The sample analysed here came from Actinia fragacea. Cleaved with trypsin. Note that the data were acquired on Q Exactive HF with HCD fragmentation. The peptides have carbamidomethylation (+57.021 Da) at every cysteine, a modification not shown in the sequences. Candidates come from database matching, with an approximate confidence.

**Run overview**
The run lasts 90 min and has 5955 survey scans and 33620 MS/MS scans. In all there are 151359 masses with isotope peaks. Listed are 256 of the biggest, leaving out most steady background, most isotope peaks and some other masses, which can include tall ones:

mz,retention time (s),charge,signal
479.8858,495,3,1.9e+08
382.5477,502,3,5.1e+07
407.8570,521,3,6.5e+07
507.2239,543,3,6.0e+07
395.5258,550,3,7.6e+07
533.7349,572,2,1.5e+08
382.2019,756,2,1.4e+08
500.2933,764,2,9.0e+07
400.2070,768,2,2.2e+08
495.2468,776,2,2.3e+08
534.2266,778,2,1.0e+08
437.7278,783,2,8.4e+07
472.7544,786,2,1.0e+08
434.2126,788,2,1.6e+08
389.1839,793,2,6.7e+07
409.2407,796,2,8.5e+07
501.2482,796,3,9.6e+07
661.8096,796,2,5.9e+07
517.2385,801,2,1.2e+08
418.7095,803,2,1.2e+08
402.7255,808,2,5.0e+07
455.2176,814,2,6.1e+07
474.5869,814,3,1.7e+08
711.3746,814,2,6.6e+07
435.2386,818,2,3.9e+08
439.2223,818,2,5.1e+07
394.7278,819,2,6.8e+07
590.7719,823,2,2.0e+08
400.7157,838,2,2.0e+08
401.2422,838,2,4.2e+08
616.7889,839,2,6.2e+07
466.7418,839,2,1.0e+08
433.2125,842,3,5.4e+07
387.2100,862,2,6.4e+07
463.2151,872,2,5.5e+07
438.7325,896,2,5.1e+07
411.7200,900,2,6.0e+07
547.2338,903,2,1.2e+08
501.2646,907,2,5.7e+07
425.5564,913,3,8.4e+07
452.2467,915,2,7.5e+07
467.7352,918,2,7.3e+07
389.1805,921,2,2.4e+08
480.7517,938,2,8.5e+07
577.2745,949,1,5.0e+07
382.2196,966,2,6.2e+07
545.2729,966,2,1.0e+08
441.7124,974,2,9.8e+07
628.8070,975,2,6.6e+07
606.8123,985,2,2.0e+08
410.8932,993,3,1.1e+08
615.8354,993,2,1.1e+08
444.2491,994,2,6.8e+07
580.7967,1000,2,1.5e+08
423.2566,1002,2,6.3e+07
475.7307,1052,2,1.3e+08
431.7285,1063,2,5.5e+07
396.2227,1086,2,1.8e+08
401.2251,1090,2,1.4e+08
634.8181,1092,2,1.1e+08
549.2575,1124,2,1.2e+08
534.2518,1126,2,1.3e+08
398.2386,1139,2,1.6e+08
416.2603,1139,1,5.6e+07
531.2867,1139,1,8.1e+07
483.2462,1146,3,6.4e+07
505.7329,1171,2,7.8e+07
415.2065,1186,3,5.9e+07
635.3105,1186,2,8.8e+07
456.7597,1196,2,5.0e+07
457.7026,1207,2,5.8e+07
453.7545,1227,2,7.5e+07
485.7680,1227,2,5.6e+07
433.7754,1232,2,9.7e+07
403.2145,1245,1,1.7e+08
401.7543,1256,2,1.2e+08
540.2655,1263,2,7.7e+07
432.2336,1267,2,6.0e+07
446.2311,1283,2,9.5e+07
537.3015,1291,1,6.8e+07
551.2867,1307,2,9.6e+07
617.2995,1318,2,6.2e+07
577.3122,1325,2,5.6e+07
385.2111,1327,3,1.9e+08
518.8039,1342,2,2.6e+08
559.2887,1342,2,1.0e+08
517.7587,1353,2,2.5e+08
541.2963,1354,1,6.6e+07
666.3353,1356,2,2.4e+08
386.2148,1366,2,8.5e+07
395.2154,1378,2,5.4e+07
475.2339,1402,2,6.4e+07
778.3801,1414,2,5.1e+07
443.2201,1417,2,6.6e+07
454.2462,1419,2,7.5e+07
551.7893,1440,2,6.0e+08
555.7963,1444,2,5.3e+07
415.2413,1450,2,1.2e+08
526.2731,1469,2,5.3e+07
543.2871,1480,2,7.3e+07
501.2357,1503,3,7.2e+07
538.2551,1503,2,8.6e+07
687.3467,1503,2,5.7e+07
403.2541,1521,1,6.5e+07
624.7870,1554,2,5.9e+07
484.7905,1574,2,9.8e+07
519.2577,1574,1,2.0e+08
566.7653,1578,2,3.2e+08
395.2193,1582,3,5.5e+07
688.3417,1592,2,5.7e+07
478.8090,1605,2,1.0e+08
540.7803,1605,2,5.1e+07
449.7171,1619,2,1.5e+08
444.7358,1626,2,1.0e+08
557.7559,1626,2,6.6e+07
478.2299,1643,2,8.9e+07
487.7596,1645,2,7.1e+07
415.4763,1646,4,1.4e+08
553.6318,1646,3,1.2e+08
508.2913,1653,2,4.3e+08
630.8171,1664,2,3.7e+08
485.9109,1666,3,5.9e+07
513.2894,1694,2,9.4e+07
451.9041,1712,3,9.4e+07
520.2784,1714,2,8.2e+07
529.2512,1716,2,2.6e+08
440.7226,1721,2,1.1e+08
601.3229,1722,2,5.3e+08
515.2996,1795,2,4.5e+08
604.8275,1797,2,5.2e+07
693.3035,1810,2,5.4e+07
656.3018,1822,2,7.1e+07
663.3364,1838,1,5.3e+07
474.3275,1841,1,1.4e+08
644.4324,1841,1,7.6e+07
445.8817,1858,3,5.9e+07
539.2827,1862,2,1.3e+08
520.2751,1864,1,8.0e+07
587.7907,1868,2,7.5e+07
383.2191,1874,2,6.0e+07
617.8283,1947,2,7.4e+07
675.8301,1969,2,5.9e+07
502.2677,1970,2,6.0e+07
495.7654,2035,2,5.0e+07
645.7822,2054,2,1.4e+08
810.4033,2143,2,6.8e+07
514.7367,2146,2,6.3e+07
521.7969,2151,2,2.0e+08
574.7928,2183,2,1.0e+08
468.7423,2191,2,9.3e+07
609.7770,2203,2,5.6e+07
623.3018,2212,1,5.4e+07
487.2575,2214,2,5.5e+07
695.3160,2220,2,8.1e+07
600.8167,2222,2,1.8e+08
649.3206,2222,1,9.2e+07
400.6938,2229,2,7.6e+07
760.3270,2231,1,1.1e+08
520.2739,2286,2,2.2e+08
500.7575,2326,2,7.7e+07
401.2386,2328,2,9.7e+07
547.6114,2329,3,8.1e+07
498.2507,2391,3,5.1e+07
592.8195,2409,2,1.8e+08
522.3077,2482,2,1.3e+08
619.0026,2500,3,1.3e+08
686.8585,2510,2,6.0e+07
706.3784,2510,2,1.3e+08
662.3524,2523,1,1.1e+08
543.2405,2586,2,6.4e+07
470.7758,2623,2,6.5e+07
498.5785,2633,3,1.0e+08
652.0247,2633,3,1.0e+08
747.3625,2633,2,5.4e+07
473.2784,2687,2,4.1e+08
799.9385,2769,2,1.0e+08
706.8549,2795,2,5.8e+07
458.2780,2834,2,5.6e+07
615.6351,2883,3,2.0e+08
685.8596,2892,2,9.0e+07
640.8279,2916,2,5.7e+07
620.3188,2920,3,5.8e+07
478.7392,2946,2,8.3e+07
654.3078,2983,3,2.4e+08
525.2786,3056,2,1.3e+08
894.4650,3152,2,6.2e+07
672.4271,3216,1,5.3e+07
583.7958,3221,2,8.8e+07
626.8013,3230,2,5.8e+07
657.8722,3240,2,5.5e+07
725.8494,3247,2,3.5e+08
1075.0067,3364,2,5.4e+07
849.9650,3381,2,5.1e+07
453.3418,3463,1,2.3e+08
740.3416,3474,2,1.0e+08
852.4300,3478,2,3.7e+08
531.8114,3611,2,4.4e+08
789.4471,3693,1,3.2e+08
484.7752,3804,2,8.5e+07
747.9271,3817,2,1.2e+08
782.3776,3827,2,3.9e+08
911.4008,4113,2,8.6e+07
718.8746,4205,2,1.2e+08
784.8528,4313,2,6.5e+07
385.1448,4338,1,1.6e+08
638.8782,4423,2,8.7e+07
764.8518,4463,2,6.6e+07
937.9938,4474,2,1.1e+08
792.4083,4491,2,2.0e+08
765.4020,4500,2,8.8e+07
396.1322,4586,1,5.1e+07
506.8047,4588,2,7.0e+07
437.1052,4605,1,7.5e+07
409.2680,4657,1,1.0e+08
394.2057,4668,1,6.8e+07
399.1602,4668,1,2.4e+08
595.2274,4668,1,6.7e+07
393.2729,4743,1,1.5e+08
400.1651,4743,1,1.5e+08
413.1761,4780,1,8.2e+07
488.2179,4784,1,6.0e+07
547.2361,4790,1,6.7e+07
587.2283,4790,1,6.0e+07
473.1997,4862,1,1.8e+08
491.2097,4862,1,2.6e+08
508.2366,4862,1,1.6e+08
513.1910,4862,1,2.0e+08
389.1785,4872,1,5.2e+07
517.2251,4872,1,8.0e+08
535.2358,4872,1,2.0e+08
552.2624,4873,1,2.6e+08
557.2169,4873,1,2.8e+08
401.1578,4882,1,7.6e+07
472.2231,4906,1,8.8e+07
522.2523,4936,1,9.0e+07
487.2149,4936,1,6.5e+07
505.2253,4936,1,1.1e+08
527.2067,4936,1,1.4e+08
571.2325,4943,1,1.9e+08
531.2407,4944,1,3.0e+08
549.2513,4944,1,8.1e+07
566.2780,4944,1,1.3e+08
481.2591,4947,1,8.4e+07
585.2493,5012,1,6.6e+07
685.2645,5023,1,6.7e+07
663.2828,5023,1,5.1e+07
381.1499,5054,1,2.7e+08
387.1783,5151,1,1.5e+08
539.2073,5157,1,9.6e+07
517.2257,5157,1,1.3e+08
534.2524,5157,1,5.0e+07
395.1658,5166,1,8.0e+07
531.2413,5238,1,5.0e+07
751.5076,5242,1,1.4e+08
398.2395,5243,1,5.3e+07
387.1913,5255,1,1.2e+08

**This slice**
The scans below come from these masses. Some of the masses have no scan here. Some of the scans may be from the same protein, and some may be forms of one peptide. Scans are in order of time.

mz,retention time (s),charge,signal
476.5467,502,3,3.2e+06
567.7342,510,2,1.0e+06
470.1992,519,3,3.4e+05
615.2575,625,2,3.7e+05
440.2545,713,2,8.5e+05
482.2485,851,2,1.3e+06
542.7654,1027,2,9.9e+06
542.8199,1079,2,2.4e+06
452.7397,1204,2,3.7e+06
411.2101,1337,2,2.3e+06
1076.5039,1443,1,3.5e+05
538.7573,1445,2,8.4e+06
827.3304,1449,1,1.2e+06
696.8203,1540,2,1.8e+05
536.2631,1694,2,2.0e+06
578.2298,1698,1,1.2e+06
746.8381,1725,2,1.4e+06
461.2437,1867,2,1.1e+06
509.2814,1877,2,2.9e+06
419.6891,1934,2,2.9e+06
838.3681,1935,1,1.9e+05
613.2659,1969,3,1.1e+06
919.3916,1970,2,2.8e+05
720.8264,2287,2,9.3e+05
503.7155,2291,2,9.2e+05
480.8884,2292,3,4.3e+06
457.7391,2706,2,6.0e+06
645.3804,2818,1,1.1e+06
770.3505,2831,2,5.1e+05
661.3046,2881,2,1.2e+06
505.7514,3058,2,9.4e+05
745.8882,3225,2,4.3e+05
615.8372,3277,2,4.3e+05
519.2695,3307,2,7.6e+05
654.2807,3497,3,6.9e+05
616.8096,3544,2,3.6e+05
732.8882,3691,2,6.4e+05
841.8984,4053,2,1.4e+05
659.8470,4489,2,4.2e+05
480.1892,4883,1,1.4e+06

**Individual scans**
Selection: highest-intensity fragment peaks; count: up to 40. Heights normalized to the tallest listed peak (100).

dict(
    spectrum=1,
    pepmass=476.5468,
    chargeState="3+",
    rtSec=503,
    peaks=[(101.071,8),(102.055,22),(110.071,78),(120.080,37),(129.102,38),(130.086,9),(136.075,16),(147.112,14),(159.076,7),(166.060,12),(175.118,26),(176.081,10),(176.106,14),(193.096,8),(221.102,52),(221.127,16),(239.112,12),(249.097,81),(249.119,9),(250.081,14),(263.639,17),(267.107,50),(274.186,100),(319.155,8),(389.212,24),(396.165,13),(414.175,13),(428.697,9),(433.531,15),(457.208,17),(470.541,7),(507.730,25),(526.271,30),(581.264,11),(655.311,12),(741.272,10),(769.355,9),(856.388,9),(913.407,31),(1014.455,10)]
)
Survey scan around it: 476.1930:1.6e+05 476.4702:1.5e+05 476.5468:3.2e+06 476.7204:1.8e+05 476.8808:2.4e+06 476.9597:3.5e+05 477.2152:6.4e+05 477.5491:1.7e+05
Explained peaks: 102.055 is a1, 110.071 is imm. H, 120.080 is imm. F, 159.076 is internal TG, 175.118 is y1, 239.112 is a2, 249.097 is b2-H2O, 263.639 is y4 2+, 267.107 is b2, 274.186 is y2, 319.155 is y5-H2O 2+, 389.212 is y3, 396.165 is b3-H2O, 414.175 is b3, 428.697 is y7 2+, 433.531 is y11 3+, 457.208 is y8 2+, 470.541 is parent-H2O 3+, 507.730 is y9 2+, 526.271 is y4, 581.264 is y10 2+, 655.311 is y5, 769.355 is y6, 856.388 is y7, 913.407 is y8, 1014.455 is y9
Best match: EHFTGSNEHDVR (0.99)

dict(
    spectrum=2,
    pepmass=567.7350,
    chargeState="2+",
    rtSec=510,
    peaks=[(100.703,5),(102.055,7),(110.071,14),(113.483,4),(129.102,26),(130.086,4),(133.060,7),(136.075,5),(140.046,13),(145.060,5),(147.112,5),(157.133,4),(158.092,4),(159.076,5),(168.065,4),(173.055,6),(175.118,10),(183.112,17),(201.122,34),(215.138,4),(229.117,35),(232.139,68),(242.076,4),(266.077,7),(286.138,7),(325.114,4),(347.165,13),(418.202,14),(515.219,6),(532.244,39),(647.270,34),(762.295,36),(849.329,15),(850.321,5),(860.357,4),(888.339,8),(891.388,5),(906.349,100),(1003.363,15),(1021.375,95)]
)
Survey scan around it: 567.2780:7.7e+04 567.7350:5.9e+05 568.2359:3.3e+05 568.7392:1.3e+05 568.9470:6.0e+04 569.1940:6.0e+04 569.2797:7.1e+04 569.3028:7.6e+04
Explained peaks: 145.060 is internal GS, 158.092 is y1-NH3, 173.055 is internal DG, 175.118 is y1, 201.122 is a2, 229.117 is b2, 232.139 is y2, 286.138 is b3, 347.165 is y3, 418.202 is y4, 515.219 is y5-NH3, 532.244 is y5, 647.270 is y6, 762.295 is y7, 849.329 is y8, 888.339 is y9-H2O, 906.349 is y9, 1003.363 is y10-H2O, 1021.375 is y10
Best match: IDGSDDNADGR (0.99)

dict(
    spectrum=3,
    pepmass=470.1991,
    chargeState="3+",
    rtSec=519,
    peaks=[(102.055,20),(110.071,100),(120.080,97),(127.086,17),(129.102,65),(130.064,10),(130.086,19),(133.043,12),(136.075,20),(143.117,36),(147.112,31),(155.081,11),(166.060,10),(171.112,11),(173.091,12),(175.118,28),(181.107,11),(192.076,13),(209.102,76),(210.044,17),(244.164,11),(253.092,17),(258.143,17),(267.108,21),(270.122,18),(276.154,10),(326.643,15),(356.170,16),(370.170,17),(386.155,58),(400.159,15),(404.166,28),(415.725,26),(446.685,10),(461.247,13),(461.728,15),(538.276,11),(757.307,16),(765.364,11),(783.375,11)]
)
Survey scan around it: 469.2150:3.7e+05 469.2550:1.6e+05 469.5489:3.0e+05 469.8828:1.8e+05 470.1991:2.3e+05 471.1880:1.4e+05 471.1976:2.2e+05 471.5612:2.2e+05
Explained peaks: 102.055 is imm. E, 110.071 is imm. H, 120.080 is imm. F, 267.108 is b2, 326.643 is b5 2+, 370.170 is y3, 386.155 is b3-H2O, 404.166 is b3, 446.685 is b8-H2O 2+, 757.307 is y7
Best match: HEHFTGSNEHDV (0.70)

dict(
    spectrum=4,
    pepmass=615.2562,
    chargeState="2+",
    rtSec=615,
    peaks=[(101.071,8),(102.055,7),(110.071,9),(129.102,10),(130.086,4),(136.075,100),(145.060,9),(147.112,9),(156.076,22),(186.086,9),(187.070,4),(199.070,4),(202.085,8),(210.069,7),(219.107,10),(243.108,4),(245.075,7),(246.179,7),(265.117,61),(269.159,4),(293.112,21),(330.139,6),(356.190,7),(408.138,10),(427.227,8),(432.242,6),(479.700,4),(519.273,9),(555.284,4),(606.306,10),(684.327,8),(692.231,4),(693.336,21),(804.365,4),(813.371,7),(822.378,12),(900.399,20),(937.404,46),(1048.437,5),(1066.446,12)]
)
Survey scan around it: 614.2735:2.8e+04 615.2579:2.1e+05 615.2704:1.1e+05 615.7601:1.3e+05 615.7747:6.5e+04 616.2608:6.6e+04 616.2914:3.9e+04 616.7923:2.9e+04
Explained peaks: 102.055 is imm. E, 129.102 is y1-H2O, 130.086 is y1-NH3, 136.075 is imm. Y, 145.060 is internal SG, 147.112 is y1, 187.070 is internal GE, 245.075 is internal ED, 246.179 is y2, 265.117 is a2, 293.112 is b2, 408.138 is b3, 432.242 is y4, 519.273 is y5, 606.306 is y6, 693.336 is y7, 804.365 is y8-H2O, 822.378 is y8, 937.404 is y9, 1048.437 is y10-H2O, 1066.446 is y10
Best match: YEDESSSGEVK (0.90)

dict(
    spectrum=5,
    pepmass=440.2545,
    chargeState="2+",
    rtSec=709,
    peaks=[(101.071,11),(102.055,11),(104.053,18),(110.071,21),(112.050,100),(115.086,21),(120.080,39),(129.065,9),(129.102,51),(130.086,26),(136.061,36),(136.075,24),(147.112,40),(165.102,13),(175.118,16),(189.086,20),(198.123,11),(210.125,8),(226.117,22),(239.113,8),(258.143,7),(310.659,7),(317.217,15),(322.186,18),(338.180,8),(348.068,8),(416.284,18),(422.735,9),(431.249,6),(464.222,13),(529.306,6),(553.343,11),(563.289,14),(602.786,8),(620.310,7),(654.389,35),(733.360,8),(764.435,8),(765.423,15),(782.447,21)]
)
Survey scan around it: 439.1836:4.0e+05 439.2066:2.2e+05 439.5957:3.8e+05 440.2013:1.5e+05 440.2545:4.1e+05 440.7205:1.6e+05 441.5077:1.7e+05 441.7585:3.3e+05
Explained peaks: 101.071 is imm. Q, 110.071 is imm. H, 129.102 is y1-H2O, 130.086 is y1-NH3, 147.112 is y1, 198.123 is a2, 226.117 is b2, 310.659 is b6 2+, 317.217 is y3, 338.180 is internal THV, 416.284 is y4, 431.249 is parent-H2O 2+, 464.222 is b4, 553.343 is y5, 563.289 is b5, 620.310 is b6, 654.389 is y6, 764.435 is y7-H2O, 765.423 is y7-NH3, 782.447 is y7
Best match: PQTHVGLK (0.99)

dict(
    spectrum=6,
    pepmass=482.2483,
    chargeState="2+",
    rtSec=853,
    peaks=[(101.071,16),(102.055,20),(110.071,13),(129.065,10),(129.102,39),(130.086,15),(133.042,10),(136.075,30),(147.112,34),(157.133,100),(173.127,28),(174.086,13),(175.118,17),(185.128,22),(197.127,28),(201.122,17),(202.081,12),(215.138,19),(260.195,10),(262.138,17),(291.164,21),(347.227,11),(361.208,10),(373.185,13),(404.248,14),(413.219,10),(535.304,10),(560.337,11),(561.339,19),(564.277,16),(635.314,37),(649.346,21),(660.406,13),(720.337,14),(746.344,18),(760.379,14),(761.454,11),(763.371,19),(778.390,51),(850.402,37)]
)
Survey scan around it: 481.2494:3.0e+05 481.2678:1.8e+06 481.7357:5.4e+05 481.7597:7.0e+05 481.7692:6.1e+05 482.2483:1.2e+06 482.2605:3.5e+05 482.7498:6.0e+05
Explained peaks: 101.071 is imm. Q, 129.102 is y1-H2O, 130.086 is y1-NH3, 133.042 is imm. C(cam), 147.112 is y1, 173.127 is a2, 201.122 is b2, 291.164 is y3, 373.185 is y7-H2O 2+, 404.248 is y4, 564.277 is y5, 635.314 is y6, 746.344 is y7-NH3, 763.371 is y7, 850.402 is y8
Best match: LSQACLGSK (0.99)

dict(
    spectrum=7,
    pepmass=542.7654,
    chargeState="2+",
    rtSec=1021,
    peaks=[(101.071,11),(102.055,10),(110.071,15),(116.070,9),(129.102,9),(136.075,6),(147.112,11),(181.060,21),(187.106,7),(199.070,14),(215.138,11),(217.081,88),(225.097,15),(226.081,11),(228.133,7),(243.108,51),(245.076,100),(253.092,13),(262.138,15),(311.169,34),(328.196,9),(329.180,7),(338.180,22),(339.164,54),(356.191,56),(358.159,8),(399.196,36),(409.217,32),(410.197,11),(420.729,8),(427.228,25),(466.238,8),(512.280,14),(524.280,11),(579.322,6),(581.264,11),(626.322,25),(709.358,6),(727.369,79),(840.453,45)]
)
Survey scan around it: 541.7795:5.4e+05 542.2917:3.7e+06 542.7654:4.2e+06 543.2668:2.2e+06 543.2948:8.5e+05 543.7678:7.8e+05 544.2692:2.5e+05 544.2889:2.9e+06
Explained peaks: none made
Best match: unknown

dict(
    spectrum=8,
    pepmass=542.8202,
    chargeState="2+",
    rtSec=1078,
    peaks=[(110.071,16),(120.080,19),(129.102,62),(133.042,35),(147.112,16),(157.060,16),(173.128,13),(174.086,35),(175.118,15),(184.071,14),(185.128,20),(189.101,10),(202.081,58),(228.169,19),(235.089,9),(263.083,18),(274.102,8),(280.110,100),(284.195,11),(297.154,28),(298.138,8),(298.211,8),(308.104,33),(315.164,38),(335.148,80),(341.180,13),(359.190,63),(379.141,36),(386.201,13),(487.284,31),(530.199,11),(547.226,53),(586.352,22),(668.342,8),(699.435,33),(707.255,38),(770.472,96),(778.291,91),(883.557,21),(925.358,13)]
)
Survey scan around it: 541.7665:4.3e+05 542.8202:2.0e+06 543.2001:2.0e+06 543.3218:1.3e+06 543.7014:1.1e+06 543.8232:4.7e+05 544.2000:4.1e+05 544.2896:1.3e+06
Explained peaks: 129.102 is y1-H2O, 147.112 is y1, 174.086 is a2, 184.071 is b2-H2O, 202.081 is b2, 284.195 is internal ALV, 297.154 is b3-H2O, 298.138 is b3-NH3, 298.211 is internal IAL, 315.164 is b3, 341.180 is y3-H2O, 359.190 is y3, 386.201 is b4, 487.284 is y4, 586.352 is y5, 699.435 is y6, 770.472 is y7, 883.557 is y8
Best match: NSIALVKPDK (0.99)

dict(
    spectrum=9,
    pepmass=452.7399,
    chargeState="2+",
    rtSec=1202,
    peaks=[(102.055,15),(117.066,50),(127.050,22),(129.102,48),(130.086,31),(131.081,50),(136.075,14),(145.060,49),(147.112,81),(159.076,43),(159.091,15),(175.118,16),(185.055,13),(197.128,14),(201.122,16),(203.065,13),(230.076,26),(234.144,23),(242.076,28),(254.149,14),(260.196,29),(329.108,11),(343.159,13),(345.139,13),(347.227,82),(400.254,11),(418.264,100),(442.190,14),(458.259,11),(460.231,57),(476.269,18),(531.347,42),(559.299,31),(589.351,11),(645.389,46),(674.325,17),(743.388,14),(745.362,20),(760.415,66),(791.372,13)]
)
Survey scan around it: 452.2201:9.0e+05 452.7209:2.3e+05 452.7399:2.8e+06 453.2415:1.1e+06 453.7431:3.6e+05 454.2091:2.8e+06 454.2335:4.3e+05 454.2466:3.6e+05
Explained peaks: 117.066 is a2, 127.050 is b2-H2O, 129.102 is y1-H2O, 130.086 is y1-NH3, 131.081 is internal AS-CO, 145.060 is b2, 147.112 is y1, 159.076 is internal AS, 185.055 is internal SD-H2O, 201.122 is y4-NH3 2+, 203.065 is internal SD, 230.076 is internal DN, 242.076 is b3-H2O, 260.196 is y2, 343.159 is internal DNL, 347.227 is y3, 400.254 is y4-H2O, 418.264 is y4, 531.347 is y5, 645.389 is y6, 743.388 is y7-NH3, 760.415 is y7
Best match: GSDNLASLK (0.99)

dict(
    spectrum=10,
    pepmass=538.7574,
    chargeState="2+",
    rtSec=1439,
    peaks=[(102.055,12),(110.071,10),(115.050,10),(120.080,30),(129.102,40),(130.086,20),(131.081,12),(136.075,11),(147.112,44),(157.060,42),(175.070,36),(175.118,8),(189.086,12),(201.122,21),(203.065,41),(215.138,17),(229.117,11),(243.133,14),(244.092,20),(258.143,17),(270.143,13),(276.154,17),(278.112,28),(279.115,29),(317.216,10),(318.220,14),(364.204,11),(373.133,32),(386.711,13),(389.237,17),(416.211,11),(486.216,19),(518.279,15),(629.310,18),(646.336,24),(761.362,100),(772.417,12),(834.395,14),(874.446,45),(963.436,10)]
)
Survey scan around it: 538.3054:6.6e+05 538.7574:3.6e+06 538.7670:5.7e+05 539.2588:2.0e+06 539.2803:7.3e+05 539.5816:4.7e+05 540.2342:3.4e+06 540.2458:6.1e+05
Explained peaks: 102.055 is imm. E, 129.102 is y1-H2O, 130.086 is y1-NH3, 147.112 is y1, 175.070 is a2, 201.122 is internal DI-CO, 203.065 is b2, 215.138 is internal EL-CO, 229.117 is internal DI, 243.133 is internal EL, 244.092 is internal DQ, 258.143 is y2-H2O, 276.154 is y2, 373.133 is internal DQE, 389.237 is y3, 486.216 is internal IDQE, 518.279 is y4, 629.310 is y5-NH3, 646.336 is y5, 761.362 is y6, 874.446 is y7
Best match: SDIDQELEK (0.99)

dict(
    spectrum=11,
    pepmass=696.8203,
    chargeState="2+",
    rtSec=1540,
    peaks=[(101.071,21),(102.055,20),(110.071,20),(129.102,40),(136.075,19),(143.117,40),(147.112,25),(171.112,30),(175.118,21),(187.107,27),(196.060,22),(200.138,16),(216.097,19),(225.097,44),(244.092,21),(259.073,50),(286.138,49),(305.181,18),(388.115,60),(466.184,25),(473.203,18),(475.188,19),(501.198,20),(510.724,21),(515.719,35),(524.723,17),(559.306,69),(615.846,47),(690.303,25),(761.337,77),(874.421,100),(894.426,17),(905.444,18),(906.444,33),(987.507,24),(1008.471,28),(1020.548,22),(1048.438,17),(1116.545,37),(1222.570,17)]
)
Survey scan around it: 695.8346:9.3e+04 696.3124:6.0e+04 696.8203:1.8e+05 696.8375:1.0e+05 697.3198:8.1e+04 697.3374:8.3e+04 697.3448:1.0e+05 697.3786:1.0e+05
Explained peaks: 101.071 is imm. Q, 102.055 is a1, 175.118 is y1, 259.073 is b2-H2O, 388.115 is b3-H2O, 501.198 is b4-H2O, 690.303 is y5, 761.337 is y6, 874.421 is y7, 987.507 is y8, 1116.545 is y9
Best match: EM[Oxidation]EILAEQEER (0.99)

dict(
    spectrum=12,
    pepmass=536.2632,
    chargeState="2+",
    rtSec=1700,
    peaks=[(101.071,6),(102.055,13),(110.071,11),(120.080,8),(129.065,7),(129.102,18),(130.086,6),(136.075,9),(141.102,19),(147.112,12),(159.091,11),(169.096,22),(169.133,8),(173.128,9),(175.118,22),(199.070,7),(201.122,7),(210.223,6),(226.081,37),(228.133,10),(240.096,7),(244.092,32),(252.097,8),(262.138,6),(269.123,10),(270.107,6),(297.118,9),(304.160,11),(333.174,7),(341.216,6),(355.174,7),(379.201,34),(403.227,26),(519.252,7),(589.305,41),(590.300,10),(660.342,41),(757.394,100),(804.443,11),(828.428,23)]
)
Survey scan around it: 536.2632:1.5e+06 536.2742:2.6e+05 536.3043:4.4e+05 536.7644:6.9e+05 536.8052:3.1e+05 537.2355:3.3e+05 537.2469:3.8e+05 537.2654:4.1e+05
Explained peaks: 102.055 is a1, 141.102 is internal AP-CO, 159.091 is imm. W, 169.096 is internal AP, 175.118 is y1, 226.081 is b2-H2O, 244.092 is b2, 297.118 is b3-H2O, 304.160 is y2, 355.174 is internal PAW, 379.201 is y6 2+, 403.227 is y3, 589.305 is y4, 660.342 is y5, 757.394 is y6, 828.428 is y7
Best match: ENAPAWVER (0.99)

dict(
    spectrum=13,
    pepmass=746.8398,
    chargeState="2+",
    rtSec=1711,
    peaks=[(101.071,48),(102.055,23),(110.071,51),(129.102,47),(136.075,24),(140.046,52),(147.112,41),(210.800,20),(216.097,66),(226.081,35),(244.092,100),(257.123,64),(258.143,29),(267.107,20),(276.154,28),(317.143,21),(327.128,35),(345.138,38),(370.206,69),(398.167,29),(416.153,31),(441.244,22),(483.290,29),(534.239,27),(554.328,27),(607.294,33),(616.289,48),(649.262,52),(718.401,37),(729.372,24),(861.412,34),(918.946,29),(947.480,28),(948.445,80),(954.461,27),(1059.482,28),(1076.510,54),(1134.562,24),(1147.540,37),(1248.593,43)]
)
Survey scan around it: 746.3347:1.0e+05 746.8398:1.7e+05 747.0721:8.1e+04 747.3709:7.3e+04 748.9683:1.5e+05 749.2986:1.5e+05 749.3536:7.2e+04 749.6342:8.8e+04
Explained peaks: 102.055 is imm. E, 110.071 is imm. H, 129.102 is y1-H2O, 136.075 is imm. Y, 147.112 is y1, 258.143 is y2-H2O, 276.154 is y2, 416.153 is b3, 607.294 is y11 2+, 616.289 is y6, 729.372 is y7, 947.480 is y9, 1059.482 is y10-NH3, 1076.510 is y10
Best match: YDHEAFLGPDAEK with an M+1 precursor (0.99)

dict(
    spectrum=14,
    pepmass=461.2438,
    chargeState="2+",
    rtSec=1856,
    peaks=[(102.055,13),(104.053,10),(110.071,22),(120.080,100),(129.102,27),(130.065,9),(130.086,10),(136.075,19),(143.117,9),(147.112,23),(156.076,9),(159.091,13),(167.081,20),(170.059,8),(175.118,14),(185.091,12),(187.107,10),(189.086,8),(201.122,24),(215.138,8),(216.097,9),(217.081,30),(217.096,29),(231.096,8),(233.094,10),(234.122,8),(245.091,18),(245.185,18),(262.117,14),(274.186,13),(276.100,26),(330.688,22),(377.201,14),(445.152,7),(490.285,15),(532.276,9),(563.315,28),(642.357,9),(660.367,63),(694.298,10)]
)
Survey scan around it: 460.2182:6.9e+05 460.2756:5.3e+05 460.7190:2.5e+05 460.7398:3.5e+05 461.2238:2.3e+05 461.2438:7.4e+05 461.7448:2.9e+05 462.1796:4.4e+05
Explained peaks: 120.080 is imm. F, 129.102 is y1-H2O, 130.086 is y1-NH3, 147.112 is y1, 234.122 is a2, 245.091 is b2-NH3, 262.117 is b2, 330.688 is y6 2+, 563.315 is y5, 642.357 is y6-H2O, 660.367 is y6
Best match: FNPPATFK (0.60)

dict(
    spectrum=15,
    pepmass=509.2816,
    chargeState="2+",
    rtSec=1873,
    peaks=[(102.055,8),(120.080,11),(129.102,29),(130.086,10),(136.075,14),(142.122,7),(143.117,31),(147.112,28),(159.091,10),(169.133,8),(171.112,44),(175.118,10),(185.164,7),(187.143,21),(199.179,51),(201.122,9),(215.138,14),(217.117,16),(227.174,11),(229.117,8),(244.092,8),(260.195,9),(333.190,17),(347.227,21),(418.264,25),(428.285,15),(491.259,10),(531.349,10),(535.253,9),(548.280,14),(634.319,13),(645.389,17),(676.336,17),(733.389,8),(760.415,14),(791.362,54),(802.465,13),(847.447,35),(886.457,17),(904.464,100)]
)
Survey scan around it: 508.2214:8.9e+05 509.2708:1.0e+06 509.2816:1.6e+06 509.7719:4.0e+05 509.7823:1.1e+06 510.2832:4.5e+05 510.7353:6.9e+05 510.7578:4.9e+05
Compared with scan 9, the neutral mass is about 113.08 Da heavier. Shared peaks include scan 9's y1, y2, y3, y4, y5, y6 and y7.
Explained peaks: 129.102 is y1-H2O, 130.086 is y1-NH3, 143.117 is a2, 147.112 is y1, 171.112 is b2, 201.122 is internal SL, 260.195 is y2, 347.227 is y3, 418.264 is y4, 531.349 is y5, 645.389 is y6, 760.415 is y7, 847.447 is y8, 886.457 is y9-H2O, 904.464 is y9
Best match: LGSDNLASLK (0.99)

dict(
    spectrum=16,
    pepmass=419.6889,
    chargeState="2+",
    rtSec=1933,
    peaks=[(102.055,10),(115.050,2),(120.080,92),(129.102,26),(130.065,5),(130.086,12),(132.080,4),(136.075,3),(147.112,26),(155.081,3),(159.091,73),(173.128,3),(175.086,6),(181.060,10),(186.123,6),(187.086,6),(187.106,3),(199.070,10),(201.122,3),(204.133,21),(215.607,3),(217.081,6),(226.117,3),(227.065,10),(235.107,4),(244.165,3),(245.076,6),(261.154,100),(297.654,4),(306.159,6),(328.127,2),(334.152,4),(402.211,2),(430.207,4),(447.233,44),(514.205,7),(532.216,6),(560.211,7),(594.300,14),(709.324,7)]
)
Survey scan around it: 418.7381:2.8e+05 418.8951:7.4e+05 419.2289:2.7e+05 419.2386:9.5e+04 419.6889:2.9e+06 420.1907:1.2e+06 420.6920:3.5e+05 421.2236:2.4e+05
Explained peaks: 102.055 is a1, 115.050 is internal GG, 120.080 is imm. F, 129.102 is y1-H2O, 130.086 is y1-NH3, 147.112 is y1, 159.091 is imm. W, 186.123 is y2-H2O, 187.106 is y2-NH3, 204.133 is y2, 215.607 is y4-NH3 2+, 217.081 is a2, 227.065 is b2-H2O, 245.076 is b2, 261.154 is y3, 297.654 is y5 2+, 306.159 is internal FW-CO, 334.152 is internal FW, 430.207 is y4-NH3, 447.233 is y4, 560.211 is b4-H2O, 594.300 is y5, 709.324 is y6
Best match: EDFWGGK (0.95)

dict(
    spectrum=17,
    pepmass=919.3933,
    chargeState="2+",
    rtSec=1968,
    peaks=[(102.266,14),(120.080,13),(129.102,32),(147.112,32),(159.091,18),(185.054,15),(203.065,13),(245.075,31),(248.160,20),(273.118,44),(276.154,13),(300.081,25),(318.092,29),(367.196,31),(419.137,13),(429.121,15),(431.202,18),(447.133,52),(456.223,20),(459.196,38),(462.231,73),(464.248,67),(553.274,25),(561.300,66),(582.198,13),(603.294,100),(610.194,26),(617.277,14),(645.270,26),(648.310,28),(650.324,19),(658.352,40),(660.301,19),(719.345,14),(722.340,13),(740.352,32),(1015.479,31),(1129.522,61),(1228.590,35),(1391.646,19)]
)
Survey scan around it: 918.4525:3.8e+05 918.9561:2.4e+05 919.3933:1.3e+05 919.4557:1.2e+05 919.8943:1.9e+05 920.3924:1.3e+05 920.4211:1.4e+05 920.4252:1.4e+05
Explained peaks: 120.080 is imm. F, 129.102 is y1-H2O, 147.112 is y1, 185.054 is b2-H2O, 203.065 is b2, 245.075 is internal DE, 248.160 is y2, 300.081 is b3-H2O, 318.092 is b3, 419.137 is a4, 429.121 is b4-H2O, 447.133 is b4, 582.198 is a5, 603.294 is y5, 610.194 is b5, 722.340 is y6-H2O, 740.352 is y6, 1015.479 is y8, 1129.522 is y9, 1228.590 is y10, 1391.646 is y11
Best match: DSDEYVNFQHPEETK (0.99)

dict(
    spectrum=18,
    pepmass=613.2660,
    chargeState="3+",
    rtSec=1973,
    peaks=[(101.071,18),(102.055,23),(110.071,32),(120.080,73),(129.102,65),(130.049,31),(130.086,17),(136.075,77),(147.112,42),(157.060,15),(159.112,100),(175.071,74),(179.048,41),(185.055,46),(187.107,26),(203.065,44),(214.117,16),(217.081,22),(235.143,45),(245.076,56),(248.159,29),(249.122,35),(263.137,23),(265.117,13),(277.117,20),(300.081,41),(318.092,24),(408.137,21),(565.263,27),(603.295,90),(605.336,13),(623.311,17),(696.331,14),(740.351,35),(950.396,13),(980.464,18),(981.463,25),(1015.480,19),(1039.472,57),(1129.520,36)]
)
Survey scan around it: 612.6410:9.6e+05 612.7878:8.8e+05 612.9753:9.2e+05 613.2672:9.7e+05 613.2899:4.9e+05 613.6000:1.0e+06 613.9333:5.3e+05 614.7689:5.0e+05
The same neutral mass as scan 17, in a different charge state and at about the same time. The peaks in common include that scan's b2, b3, y1, y2, y5, y6, y8 and y9.
Explained peaks: 101.071 is imm. Q, 102.055 is imm. E, 110.071 is imm. H, 120.080 is imm. F, 129.102 is y1-H2O, 130.086 is y1-NH3, 136.075 is imm. Y, 147.112 is y1, 175.071 is a2, 185.055 is b2-H2O, 203.065 is b2, 214.117 is internal VN, 217.081 is internal DE-CO, 235.143 is internal YV-CO, 245.076 is internal DE, 248.159 is y2, 263.137 is internal YV, 300.081 is b3-H2O, 318.092 is b3, 408.137 is internal DEY, 565.263 is y9 2+, 603.295 is y5, 696.331 is y11 2+, 740.351 is y6, 1015.480 is y8, 1129.520 is y9
Best match: DSDEYVNFQHPEETK (0.99)

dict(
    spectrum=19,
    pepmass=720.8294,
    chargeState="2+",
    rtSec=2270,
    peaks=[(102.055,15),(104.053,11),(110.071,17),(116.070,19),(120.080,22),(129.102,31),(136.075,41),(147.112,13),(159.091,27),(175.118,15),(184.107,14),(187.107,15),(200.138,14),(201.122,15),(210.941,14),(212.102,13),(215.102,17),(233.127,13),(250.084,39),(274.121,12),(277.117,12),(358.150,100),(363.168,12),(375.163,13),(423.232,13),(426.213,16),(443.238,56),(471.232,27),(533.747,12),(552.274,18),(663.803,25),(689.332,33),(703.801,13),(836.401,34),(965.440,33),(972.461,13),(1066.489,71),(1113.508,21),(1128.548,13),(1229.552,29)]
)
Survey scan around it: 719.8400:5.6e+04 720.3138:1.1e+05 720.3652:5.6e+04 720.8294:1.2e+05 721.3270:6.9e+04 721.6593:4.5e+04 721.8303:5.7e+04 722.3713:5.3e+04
Explained peaks: 102.055 is imm. E, 110.071 is imm. H, 120.080 is imm. F, 136.075 is imm. Y, 175.118 is y1, 184.107 is a2, 212.102 is b2, 277.117 is internal EF, 375.163 is b3, 423.232 is y3, 533.747 is y8 2+, 552.274 is y4, 663.803 is y10 2+, 689.332 is y5, 836.401 is y6, 965.440 is y7, 1066.489 is y8, 1229.552 is y9
Best match: NPYTEFHEFTR (0.99)

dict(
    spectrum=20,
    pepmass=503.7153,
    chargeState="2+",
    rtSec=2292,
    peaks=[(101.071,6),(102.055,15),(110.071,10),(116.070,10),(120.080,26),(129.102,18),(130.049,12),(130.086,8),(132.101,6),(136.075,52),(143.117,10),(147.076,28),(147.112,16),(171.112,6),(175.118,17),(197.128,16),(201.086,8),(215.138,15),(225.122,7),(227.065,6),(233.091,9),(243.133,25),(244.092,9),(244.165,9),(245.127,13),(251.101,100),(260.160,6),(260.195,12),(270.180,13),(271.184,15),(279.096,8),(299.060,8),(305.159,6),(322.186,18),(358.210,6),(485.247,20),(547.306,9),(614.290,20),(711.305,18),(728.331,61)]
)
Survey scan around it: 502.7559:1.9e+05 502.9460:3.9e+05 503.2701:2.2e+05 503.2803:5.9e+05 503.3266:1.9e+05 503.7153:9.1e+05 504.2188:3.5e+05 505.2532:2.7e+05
Explained peaks: 102.055 is imm. E, 120.080 is imm. F, 136.075 is imm. Y, 175.118 is y1, 244.092 is internal NE, 251.101 is a2, 279.096 is b2, 305.159 is y2-NH3, 322.186 is y2, 485.247 is y3, 614.290 is y4, 711.305 is y5-NH3, 728.331 is y5
Best match: DYNEYFR (0.99)

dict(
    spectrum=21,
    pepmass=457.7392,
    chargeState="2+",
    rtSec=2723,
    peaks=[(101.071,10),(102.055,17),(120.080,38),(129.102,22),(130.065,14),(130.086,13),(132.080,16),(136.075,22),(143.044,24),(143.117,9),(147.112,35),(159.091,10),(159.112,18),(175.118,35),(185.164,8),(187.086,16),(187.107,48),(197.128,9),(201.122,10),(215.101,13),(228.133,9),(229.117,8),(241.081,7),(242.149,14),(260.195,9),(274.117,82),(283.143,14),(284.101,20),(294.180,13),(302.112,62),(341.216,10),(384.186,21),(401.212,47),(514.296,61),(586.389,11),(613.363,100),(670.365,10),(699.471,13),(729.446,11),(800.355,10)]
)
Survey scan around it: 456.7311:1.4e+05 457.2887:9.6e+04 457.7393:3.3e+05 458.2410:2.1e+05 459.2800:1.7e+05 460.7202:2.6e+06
Explained peaks: 102.055 is imm. E, 159.091 is imm. W, 175.118 is y1, 274.117 is a2, 284.101 is b2-H2O, 302.112 is b2, 384.186 is y3-NH3, 401.212 is y3, 514.296 is y4, 613.363 is y5
Best match: DWVLPER (0.90)

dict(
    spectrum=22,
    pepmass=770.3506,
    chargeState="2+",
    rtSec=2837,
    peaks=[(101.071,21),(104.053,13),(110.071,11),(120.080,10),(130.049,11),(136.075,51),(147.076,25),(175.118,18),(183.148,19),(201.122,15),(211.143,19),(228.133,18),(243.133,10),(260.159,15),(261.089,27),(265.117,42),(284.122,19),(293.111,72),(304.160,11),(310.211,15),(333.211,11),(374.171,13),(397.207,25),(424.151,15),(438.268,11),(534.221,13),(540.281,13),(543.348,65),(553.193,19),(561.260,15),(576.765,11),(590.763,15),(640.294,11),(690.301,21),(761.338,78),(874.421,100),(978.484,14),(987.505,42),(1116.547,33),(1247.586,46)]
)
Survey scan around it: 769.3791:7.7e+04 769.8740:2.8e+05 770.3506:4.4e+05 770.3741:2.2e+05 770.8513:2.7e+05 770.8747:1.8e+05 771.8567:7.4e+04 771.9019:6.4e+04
Compared with scan 11, this peptide measures about 147.06 Da heavier. Shared peaks include scan 11's y1, y5, y6, y7, y8 and y9.
Explained peaks: 101.071 is imm. Q, 104.053 is imm. M, 136.075 is imm. Y, 175.118 is y1, 243.133 is internal EI, 261.089 is internal EM, 265.117 is a2, 293.111 is b2, 304.160 is y2, 374.171 is internal MEI, 424.151 is b3, 553.193 is b4, 561.260 is y4, 690.301 is y5, 761.338 is y6, 874.421 is y7, 987.505 is y8, 1116.547 is y9, 1247.586 is y10
Best match: YEMEILAEQEER (0.99)

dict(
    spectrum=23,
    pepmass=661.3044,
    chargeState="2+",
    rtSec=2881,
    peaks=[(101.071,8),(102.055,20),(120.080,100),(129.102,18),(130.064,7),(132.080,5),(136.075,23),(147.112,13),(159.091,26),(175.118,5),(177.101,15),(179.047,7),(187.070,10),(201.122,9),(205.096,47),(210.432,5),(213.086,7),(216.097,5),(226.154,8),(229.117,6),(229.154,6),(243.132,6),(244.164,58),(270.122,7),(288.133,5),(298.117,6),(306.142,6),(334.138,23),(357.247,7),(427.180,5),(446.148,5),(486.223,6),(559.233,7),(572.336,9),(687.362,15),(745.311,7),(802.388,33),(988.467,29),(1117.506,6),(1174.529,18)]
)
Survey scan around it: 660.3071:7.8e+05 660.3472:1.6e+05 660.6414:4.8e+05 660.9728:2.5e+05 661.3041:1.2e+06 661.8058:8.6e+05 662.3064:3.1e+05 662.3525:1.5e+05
Explained peaks: 102.055 is imm. E, 120.080 is imm. F, 129.102 is y1-H2O, 147.112 is y1, 159.091 is imm. W, 177.101 is a2, 187.070 is internal GE, 205.096 is b2, 216.097 is internal TN, 226.154 is y2-H2O, 244.164 is y2, 306.142 is a3, 334.138 is b3, 357.247 is y3, 446.148 is internal DDTN, 486.223 is y8-NH3 2+, 572.336 is y5, 687.362 is y6, 802.388 is y7, 988.467 is y8, 1117.506 is y9, 1174.529 is y10
Best match: FGEWDDTNLPK (0.99)

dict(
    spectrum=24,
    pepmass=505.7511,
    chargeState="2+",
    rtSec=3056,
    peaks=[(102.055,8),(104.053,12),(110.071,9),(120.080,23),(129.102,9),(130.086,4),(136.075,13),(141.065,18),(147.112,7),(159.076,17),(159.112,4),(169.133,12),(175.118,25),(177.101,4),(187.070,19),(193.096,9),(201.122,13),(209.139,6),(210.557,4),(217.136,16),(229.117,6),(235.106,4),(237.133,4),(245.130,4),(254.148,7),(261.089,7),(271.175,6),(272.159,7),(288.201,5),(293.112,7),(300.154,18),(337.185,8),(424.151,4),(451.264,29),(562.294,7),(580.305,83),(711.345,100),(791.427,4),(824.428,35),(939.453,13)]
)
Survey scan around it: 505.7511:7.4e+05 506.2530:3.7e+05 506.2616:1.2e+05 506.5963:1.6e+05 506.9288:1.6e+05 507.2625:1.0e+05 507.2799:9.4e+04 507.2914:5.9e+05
Explained peaks: 102.055 is imm. E, 104.053 is imm. M, 136.075 is imm. Y, 159.076 is a2, 175.118 is y1, 187.070 is b2, 201.122 is internal DL-CO, 217.136 is internal LM-CO, 229.117 is internal DL, 245.130 is internal LM, 261.089 is internal ME, 271.175 is y2-NH3, 272.159 is a3, 288.201 is y2, 293.112 is internal EY, 300.154 is b3, 424.151 is internal MEY, 451.264 is y3, 562.294 is y4-H2O, 580.305 is y4, 711.345 is y5, 824.428 is y6, 939.453 is y7
Best match: ADLMEYIR (0.99)

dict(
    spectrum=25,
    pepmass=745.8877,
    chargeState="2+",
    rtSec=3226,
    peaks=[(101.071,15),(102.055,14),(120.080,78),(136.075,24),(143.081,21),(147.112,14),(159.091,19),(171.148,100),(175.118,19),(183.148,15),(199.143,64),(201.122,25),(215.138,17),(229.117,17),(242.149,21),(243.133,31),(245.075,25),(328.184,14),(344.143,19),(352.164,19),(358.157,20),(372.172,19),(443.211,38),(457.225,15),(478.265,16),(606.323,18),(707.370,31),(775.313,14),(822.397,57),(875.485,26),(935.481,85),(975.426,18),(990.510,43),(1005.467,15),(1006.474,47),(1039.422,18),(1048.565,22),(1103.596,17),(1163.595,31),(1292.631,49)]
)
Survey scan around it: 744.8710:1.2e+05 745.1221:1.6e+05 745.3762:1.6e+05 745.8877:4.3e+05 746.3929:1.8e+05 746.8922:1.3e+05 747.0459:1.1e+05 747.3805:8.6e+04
Explained peaks: 102.055 is imm. E, 147.112 is y1, 171.148 is a2, 199.143 is b2, 201.122 is internal VE-CO, 229.117 is internal VE, 245.075 is internal ED, 328.184 is b3, 344.143 is internal VED, 358.157 is internal EDI, 443.211 is b4, 457.225 is internal VEDI, 478.265 is y4, 606.323 is y6, 707.370 is y7, 822.397 is y8, 935.481 is y9, 1048.565 is y10, 1163.595 is y11, 1292.631 is y12
Best match: VVEDIIDTGATMVK (0.99)

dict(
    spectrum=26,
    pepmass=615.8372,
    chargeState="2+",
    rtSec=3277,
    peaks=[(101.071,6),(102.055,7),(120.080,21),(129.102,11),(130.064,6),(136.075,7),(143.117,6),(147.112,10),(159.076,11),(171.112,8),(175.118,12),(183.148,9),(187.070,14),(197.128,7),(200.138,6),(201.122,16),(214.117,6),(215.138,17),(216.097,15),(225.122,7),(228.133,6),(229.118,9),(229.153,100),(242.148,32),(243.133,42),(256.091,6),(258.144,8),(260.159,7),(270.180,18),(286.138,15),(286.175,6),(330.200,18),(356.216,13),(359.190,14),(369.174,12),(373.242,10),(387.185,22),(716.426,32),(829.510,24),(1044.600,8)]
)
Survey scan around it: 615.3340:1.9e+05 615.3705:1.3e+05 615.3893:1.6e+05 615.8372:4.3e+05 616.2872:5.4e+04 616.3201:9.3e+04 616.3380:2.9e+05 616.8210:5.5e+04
Explained peaks: 101.071 is imm. Q, 102.055 is imm. E, 159.076 is a2, 175.118 is y1, 187.070 is b2, 256.091 is b3-H2O, 716.426 is y6, 829.510 is y7, 1044.600 is y9
Best match: GESQLVSLLER (0.85)

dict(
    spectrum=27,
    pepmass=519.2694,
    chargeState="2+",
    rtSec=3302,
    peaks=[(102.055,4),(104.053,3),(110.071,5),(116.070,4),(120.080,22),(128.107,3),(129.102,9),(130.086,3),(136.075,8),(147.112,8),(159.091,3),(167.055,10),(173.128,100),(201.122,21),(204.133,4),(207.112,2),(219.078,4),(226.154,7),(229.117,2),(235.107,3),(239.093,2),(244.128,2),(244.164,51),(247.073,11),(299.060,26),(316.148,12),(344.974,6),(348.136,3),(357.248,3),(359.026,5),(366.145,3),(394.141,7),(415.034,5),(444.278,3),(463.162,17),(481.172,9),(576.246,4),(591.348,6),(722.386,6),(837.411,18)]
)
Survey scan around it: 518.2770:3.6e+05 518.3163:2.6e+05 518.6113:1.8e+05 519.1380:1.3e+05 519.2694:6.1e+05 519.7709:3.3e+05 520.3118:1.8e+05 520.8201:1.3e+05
Explained peaks: 104.053 is imm. M, 120.080 is imm. F, 129.102 is y1-H2O, 130.086 is y1-NH3, 147.112 is y1, 173.128 is a2, 201.122 is b2, 207.112 is internal FS-CO, 219.078 is internal DM-CO, 226.154 is y2-H2O, 229.117 is internal LD, 235.107 is internal FS, 244.164 is y2, 247.073 is internal DM, 316.148 is b3, 348.136 is internal MFS-H2O, 357.248 is y3, 366.145 is internal MFS, 394.141 is internal DMF, 444.278 is y4, 481.172 is internal DMFS, 576.246 is b5-H2O, 591.348 is y5, 722.386 is y6, 837.411 is y7
Best match: SLDMFSIPK (0.99)

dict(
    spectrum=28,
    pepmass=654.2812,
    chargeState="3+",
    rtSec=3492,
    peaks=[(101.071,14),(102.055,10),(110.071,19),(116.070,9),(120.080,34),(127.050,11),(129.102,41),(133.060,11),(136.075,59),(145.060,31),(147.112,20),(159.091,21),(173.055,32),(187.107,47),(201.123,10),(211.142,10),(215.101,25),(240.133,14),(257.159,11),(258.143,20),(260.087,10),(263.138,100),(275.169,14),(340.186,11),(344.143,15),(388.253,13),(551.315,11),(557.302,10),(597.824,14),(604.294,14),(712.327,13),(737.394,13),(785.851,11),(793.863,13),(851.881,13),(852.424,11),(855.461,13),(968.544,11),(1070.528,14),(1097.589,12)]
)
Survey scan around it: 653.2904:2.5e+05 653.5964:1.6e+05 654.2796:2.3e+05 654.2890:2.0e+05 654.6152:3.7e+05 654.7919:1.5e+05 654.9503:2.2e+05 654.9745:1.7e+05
Explained peaks: 101.071 is imm. Q, 102.055 is imm. E, 110.071 is imm. H, 120.080 is imm. F, 129.102 is y1-H2O, 136.075 is imm. Y, 145.060 is a2, 147.112 is y1, 159.091 is imm. W, 173.055 is b2, 257.159 is y2-H2O, 258.143 is y2-NH3, 260.087 is b3, 275.169 is y2, 388.253 is y3, 551.315 is y4, 604.294 is y9 2+, 712.327 is y11 2+, 737.394 is y5, 793.863 is y12 2+, 852.424 is y6, 1070.528 is y8
Best match: DGSDYSEHAFDWYLQK (0.99)

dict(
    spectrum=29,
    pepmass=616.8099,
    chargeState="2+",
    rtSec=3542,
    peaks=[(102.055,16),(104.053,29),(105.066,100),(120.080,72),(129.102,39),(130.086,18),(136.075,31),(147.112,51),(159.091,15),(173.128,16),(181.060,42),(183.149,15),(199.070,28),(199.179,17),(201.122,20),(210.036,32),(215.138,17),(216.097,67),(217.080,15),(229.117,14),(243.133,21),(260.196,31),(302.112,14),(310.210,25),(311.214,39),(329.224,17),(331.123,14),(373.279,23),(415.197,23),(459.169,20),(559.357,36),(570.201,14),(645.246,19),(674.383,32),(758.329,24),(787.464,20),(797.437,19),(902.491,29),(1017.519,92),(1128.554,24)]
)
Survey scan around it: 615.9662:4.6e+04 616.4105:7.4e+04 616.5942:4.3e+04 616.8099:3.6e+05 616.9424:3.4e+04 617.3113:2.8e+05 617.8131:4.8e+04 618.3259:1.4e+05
Explained peaks: 129.102 is y1-H2O, 130.086 is y1-NH3, 147.112 is y1, 159.091 is imm. W, 199.070 is b2-NH3, 201.122 is internal DI-CO, 216.097 is b2, 229.117 is internal DI, 260.196 is y2, 302.112 is internal DW, 331.123 is b3, 373.279 is y3, 415.197 is internal IDW, 459.169 is internal DDID, 559.357 is y4, 674.383 is y5, 787.464 is y6, 902.491 is y7, 1017.519 is y8, 1128.554 is y9-NH3
Best match: SQDDIDWLIK (0.99)

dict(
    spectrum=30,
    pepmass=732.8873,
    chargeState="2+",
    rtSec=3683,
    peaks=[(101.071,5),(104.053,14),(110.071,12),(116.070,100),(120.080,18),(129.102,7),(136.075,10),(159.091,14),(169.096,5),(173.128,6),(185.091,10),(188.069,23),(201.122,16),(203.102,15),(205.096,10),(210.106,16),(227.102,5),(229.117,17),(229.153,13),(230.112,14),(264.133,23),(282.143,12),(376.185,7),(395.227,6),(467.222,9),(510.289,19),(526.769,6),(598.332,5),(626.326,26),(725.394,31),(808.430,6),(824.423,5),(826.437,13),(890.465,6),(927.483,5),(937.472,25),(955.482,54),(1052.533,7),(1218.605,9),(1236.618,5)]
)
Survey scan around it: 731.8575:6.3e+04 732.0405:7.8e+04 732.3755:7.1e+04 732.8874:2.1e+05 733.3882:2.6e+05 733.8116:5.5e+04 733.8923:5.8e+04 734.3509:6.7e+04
Explained peaks: 110.071 is imm. H, 116.070 is y1, 120.080 is imm. F, 185.091 is internal PS, 201.122 is a2, 227.102 is internal EP, 229.117 is b2, 229.153 is y2, 264.133 is internal PPS-H2O, 282.143 is internal PPS, 376.185 is b3, 395.227 is y4-H2O, 467.222 is internal HVTE, 510.289 is y5, 526.769 is b9 2+, 598.332 is a5, 626.326 is b5, 725.394 is b6, 808.430 is b7-H2O, 826.437 is b7, 927.483 is a8, 937.472 is b8-H2O, 955.482 is b8, 1052.533 is b9, 1218.605 is b11-H2O, 1236.618 is b11
Best match: VEFIHVTEPPSLP (0.99)

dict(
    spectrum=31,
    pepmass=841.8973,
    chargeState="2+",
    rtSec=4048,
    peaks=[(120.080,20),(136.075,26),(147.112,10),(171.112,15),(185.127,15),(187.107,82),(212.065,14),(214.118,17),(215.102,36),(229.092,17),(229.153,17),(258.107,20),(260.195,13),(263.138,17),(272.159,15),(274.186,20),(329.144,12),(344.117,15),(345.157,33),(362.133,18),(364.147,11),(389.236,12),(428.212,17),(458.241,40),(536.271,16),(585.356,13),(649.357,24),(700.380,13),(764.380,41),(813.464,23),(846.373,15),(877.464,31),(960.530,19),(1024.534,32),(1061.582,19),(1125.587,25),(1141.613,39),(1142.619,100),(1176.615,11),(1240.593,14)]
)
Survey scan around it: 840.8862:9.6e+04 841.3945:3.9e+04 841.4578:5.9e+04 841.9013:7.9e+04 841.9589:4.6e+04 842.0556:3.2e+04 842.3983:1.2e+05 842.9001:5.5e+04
Explained peaks: 120.080 is imm. F, 147.112 is y1, 187.107 is a2, 215.102 is b2, 260.195 is y2, 329.144 is b3, 344.117 is internal NND, 364.147 is internal DTF, 389.236 is y3, 536.271 is y4, 585.356 is y5-CH4SO, 649.357 is y5, 700.380 is y6-CH4SO, 764.380 is y6, 813.464 is y7-CH4SO, 877.464 is y7, 960.530 is y8-CH4SO, 1024.534 is y8, 1061.582 is y9-CH4SO, 1125.587 is y9, 1176.615 is y10-CH4SO, 1240.593 is y10
Best match: DVNNDTFLDLM[Oxidation]ELK (0.99)

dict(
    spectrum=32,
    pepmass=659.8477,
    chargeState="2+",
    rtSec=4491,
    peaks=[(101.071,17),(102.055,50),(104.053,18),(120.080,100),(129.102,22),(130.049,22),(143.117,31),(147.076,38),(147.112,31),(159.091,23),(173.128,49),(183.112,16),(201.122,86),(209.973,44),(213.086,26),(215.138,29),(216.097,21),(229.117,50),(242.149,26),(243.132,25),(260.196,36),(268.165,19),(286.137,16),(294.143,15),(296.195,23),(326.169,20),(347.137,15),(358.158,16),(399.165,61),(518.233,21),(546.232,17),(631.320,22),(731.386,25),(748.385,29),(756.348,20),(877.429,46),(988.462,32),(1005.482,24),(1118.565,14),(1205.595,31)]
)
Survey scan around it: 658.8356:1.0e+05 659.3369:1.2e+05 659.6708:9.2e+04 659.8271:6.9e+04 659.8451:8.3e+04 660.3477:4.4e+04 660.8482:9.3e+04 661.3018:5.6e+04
Explained peaks: 101.071 is imm. Q, 102.055 is imm. E, 104.053 is imm. M, 129.102 is y1-H2O, 147.112 is y1, 173.128 is a2, 183.112 is b2-H2O, 201.122 is b2, 260.196 is y2, 296.195 is b3-H2O, 358.158 is internal LED, 748.385 is y6, 877.429 is y7, 988.462 is y8-NH3, 1005.482 is y8, 1118.565 is y9, 1205.595 is y10
Best match: ISLQEMLEDLK (0.99)

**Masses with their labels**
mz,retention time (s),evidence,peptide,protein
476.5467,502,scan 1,EHFTGSNEHDVR,Reticulocalbin-3 (A0A6P8HSW0)
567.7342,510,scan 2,IDGSDDNADGR,Reticulocalbin-3 (A0A6P8HSW0)
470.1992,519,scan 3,HEHFTGSNEHDV (uncertain),"Reticulocalbin-3 (A0A6P8HSW0), if the peptide is right"
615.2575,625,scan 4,YEDESSSGEVK,Hypoxanthine phosphoribosyltransferase (A0A6P8IJT1)
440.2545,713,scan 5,PQTHVGLK,EF-hand domain-containing protein D2-like (A0A6P8HVH6)
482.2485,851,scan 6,LSQACLGSK,Nucleoplasmin-like protein ANO39 isoform X1 (A0A6P8HKJ5)
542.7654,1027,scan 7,unlabelled,-
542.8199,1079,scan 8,NSIALVKPDK,Programmed cell death protein 5 (A0A6P8IWM2)
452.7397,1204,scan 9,GSDNLASLK,Hypoxanthine phosphoribosyltransferase (A0A6P8IJT1)
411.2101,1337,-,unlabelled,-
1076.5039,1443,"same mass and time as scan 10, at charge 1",SDIDQELEK,Tropomyosin-2-like (A0A6P8H2K8)
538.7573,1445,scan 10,SDIDQELEK,Tropomyosin-2-like (A0A6P8H2K8)
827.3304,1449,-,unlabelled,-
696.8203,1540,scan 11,EM[Oxidation]EILAEQEER,EF-hand domain-containing protein D2-like (A0A6P8HVH6)
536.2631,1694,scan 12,ENAPAWVER,Reticulocalbin-3 (A0A6P8HSW0)
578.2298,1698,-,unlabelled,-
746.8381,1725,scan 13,YDHEAFLGPDAEK with an M+1 precursor,Reticulocalbin-3 (A0A6P8HSW0)
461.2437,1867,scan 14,FNPPATFK (uncertain),"Nucleoplasmin-like protein ANO39 isoform X1 (A0A6P8HKJ5), if the peptide is right"
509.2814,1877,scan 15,LGSDNLASLK,Hypoxanthine phosphoribosyltransferase (A0A6P8IJT1)
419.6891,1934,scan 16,EDFWGGK,Nucleoplasmin-like protein ANO39 isoform X1 (A0A6P8HKJ5)
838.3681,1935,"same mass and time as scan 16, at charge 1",EDFWGGK,Nucleoplasmin-like protein ANO39 isoform X1 (A0A6P8HKJ5)
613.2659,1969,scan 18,DSDEYVNFQHPEETK,Reticulocalbin-3 (A0A6P8HSW0)
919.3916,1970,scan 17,DSDEYVNFQHPEETK,Reticulocalbin-3 (A0A6P8HSW0)
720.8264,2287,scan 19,NPYTEFHEFTR,EF-hand domain-containing protein D2-like (A0A6P8HVH6)
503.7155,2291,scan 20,DYNEYFR,Hypoxanthine phosphoribosyltransferase (A0A6P8IJT1)
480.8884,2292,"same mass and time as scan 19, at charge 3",NPYTEFHEFTR,EF-hand domain-containing protein D2-like (A0A6P8HVH6)
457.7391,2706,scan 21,DWVLPER,Reticulocalbin-3 (A0A6P8HSW0)
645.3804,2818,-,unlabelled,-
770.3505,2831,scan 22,YEMEILAEQEER,EF-hand domain-containing protein D2-like (A0A6P8HVH6)
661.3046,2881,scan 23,FGEWDDTNLPK,Reticulocalbin-3 (A0A6P8HSW0)
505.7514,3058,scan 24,ADLMEYIR,Hypoxanthine phosphoribosyltransferase (A0A6P8IJT1)
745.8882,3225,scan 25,VVEDIIDTGATMVK,Hypoxanthine phosphoribosyltransferase (A0A6P8IJT1)
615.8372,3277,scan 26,GESQLVSLLER,Programmed cell death protein 5 (A0A6P8IWM2)
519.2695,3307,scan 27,SLDMFSIPK,Hypoxanthine phosphoribosyltransferase (A0A6P8IJT1)
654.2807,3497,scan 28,DGSDYSEHAFDWYLQK,Uncharacterized protein LOC116290039 (A0A6P8H8X8)
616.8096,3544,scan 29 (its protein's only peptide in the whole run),SQDDIDWLIK,Nicastrin (A0A6P8I7D1) (rests on one peptide)
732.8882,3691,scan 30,VEFIHVTEPPSLP,Uncharacterized protein LOC116290039 (A0A6P8H8X8)
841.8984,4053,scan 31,DVNNDTFLDLM[Oxidation]ELK,EF-hand domain-containing protein D2-like (A0A6P8HVH6)
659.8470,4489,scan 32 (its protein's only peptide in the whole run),ISLQEMLEDLK,60S ribosomal export protein NMD3 (A0A6P8IZW1) (rests on one peptide)
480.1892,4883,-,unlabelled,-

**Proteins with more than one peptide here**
- Scans 1, 2, 12, 13, 17, 18, 21 and 23: 7 peptides of Reticulocalbin-3 (LOC116294963, A0A6P8HSW0, Actinia tenebrosa). These scans cover residues 38-62, 137-147, 174-188, 223-231, 255-261 and 272-282 of its 315 residues. Scan 3 may belong here too.
- Scans 4, 9, 15, 20, 24, 25 and 27: 7 peptides of Hypoxanthine phosphoribosyltransferase (LOC116301733, A0A6P8IJT1, Actinia tenebrosa). These scans cover residues 17-25, 76-83, 105-115, 117-126, 132-145 and 194-200 of its 220 residues.
- Scans 5, 11, 19, 22 and 31: 5 peptides of EF-hand domain-containing protein D2-like (LOC116296524, A0A6P8HVH6, Actinia tenebrosa). These scans cover residues 33-43, 57-70, 79-86 and 159-170 of its 195 residues.
- Scans 6 and 16: 2 peptides of Nucleoplasmin-like protein ANO39 isoform X1 (LOC116292269, A0A6P8HKJ5, Actinia tenebrosa). These scans cover residues 7-13 and 41-49 of its 367 residues. Scan 14 may belong here too.
- Scans 8 and 26: 2 peptides of Programmed cell death protein 5 (LOC116304731, A0A6P8IWM2, Actinia tenebrosa). These scans cover residues 63-72 and 94-104 of its 130 residues.
- Scans 28 and 30: 2 peptides of Uncharacterized protein LOC116290039 (LOC116290039, A0A6P8H8X8, Actinia tenebrosa). These scans cover residues 15-30 and 38-50 of its 156 residues.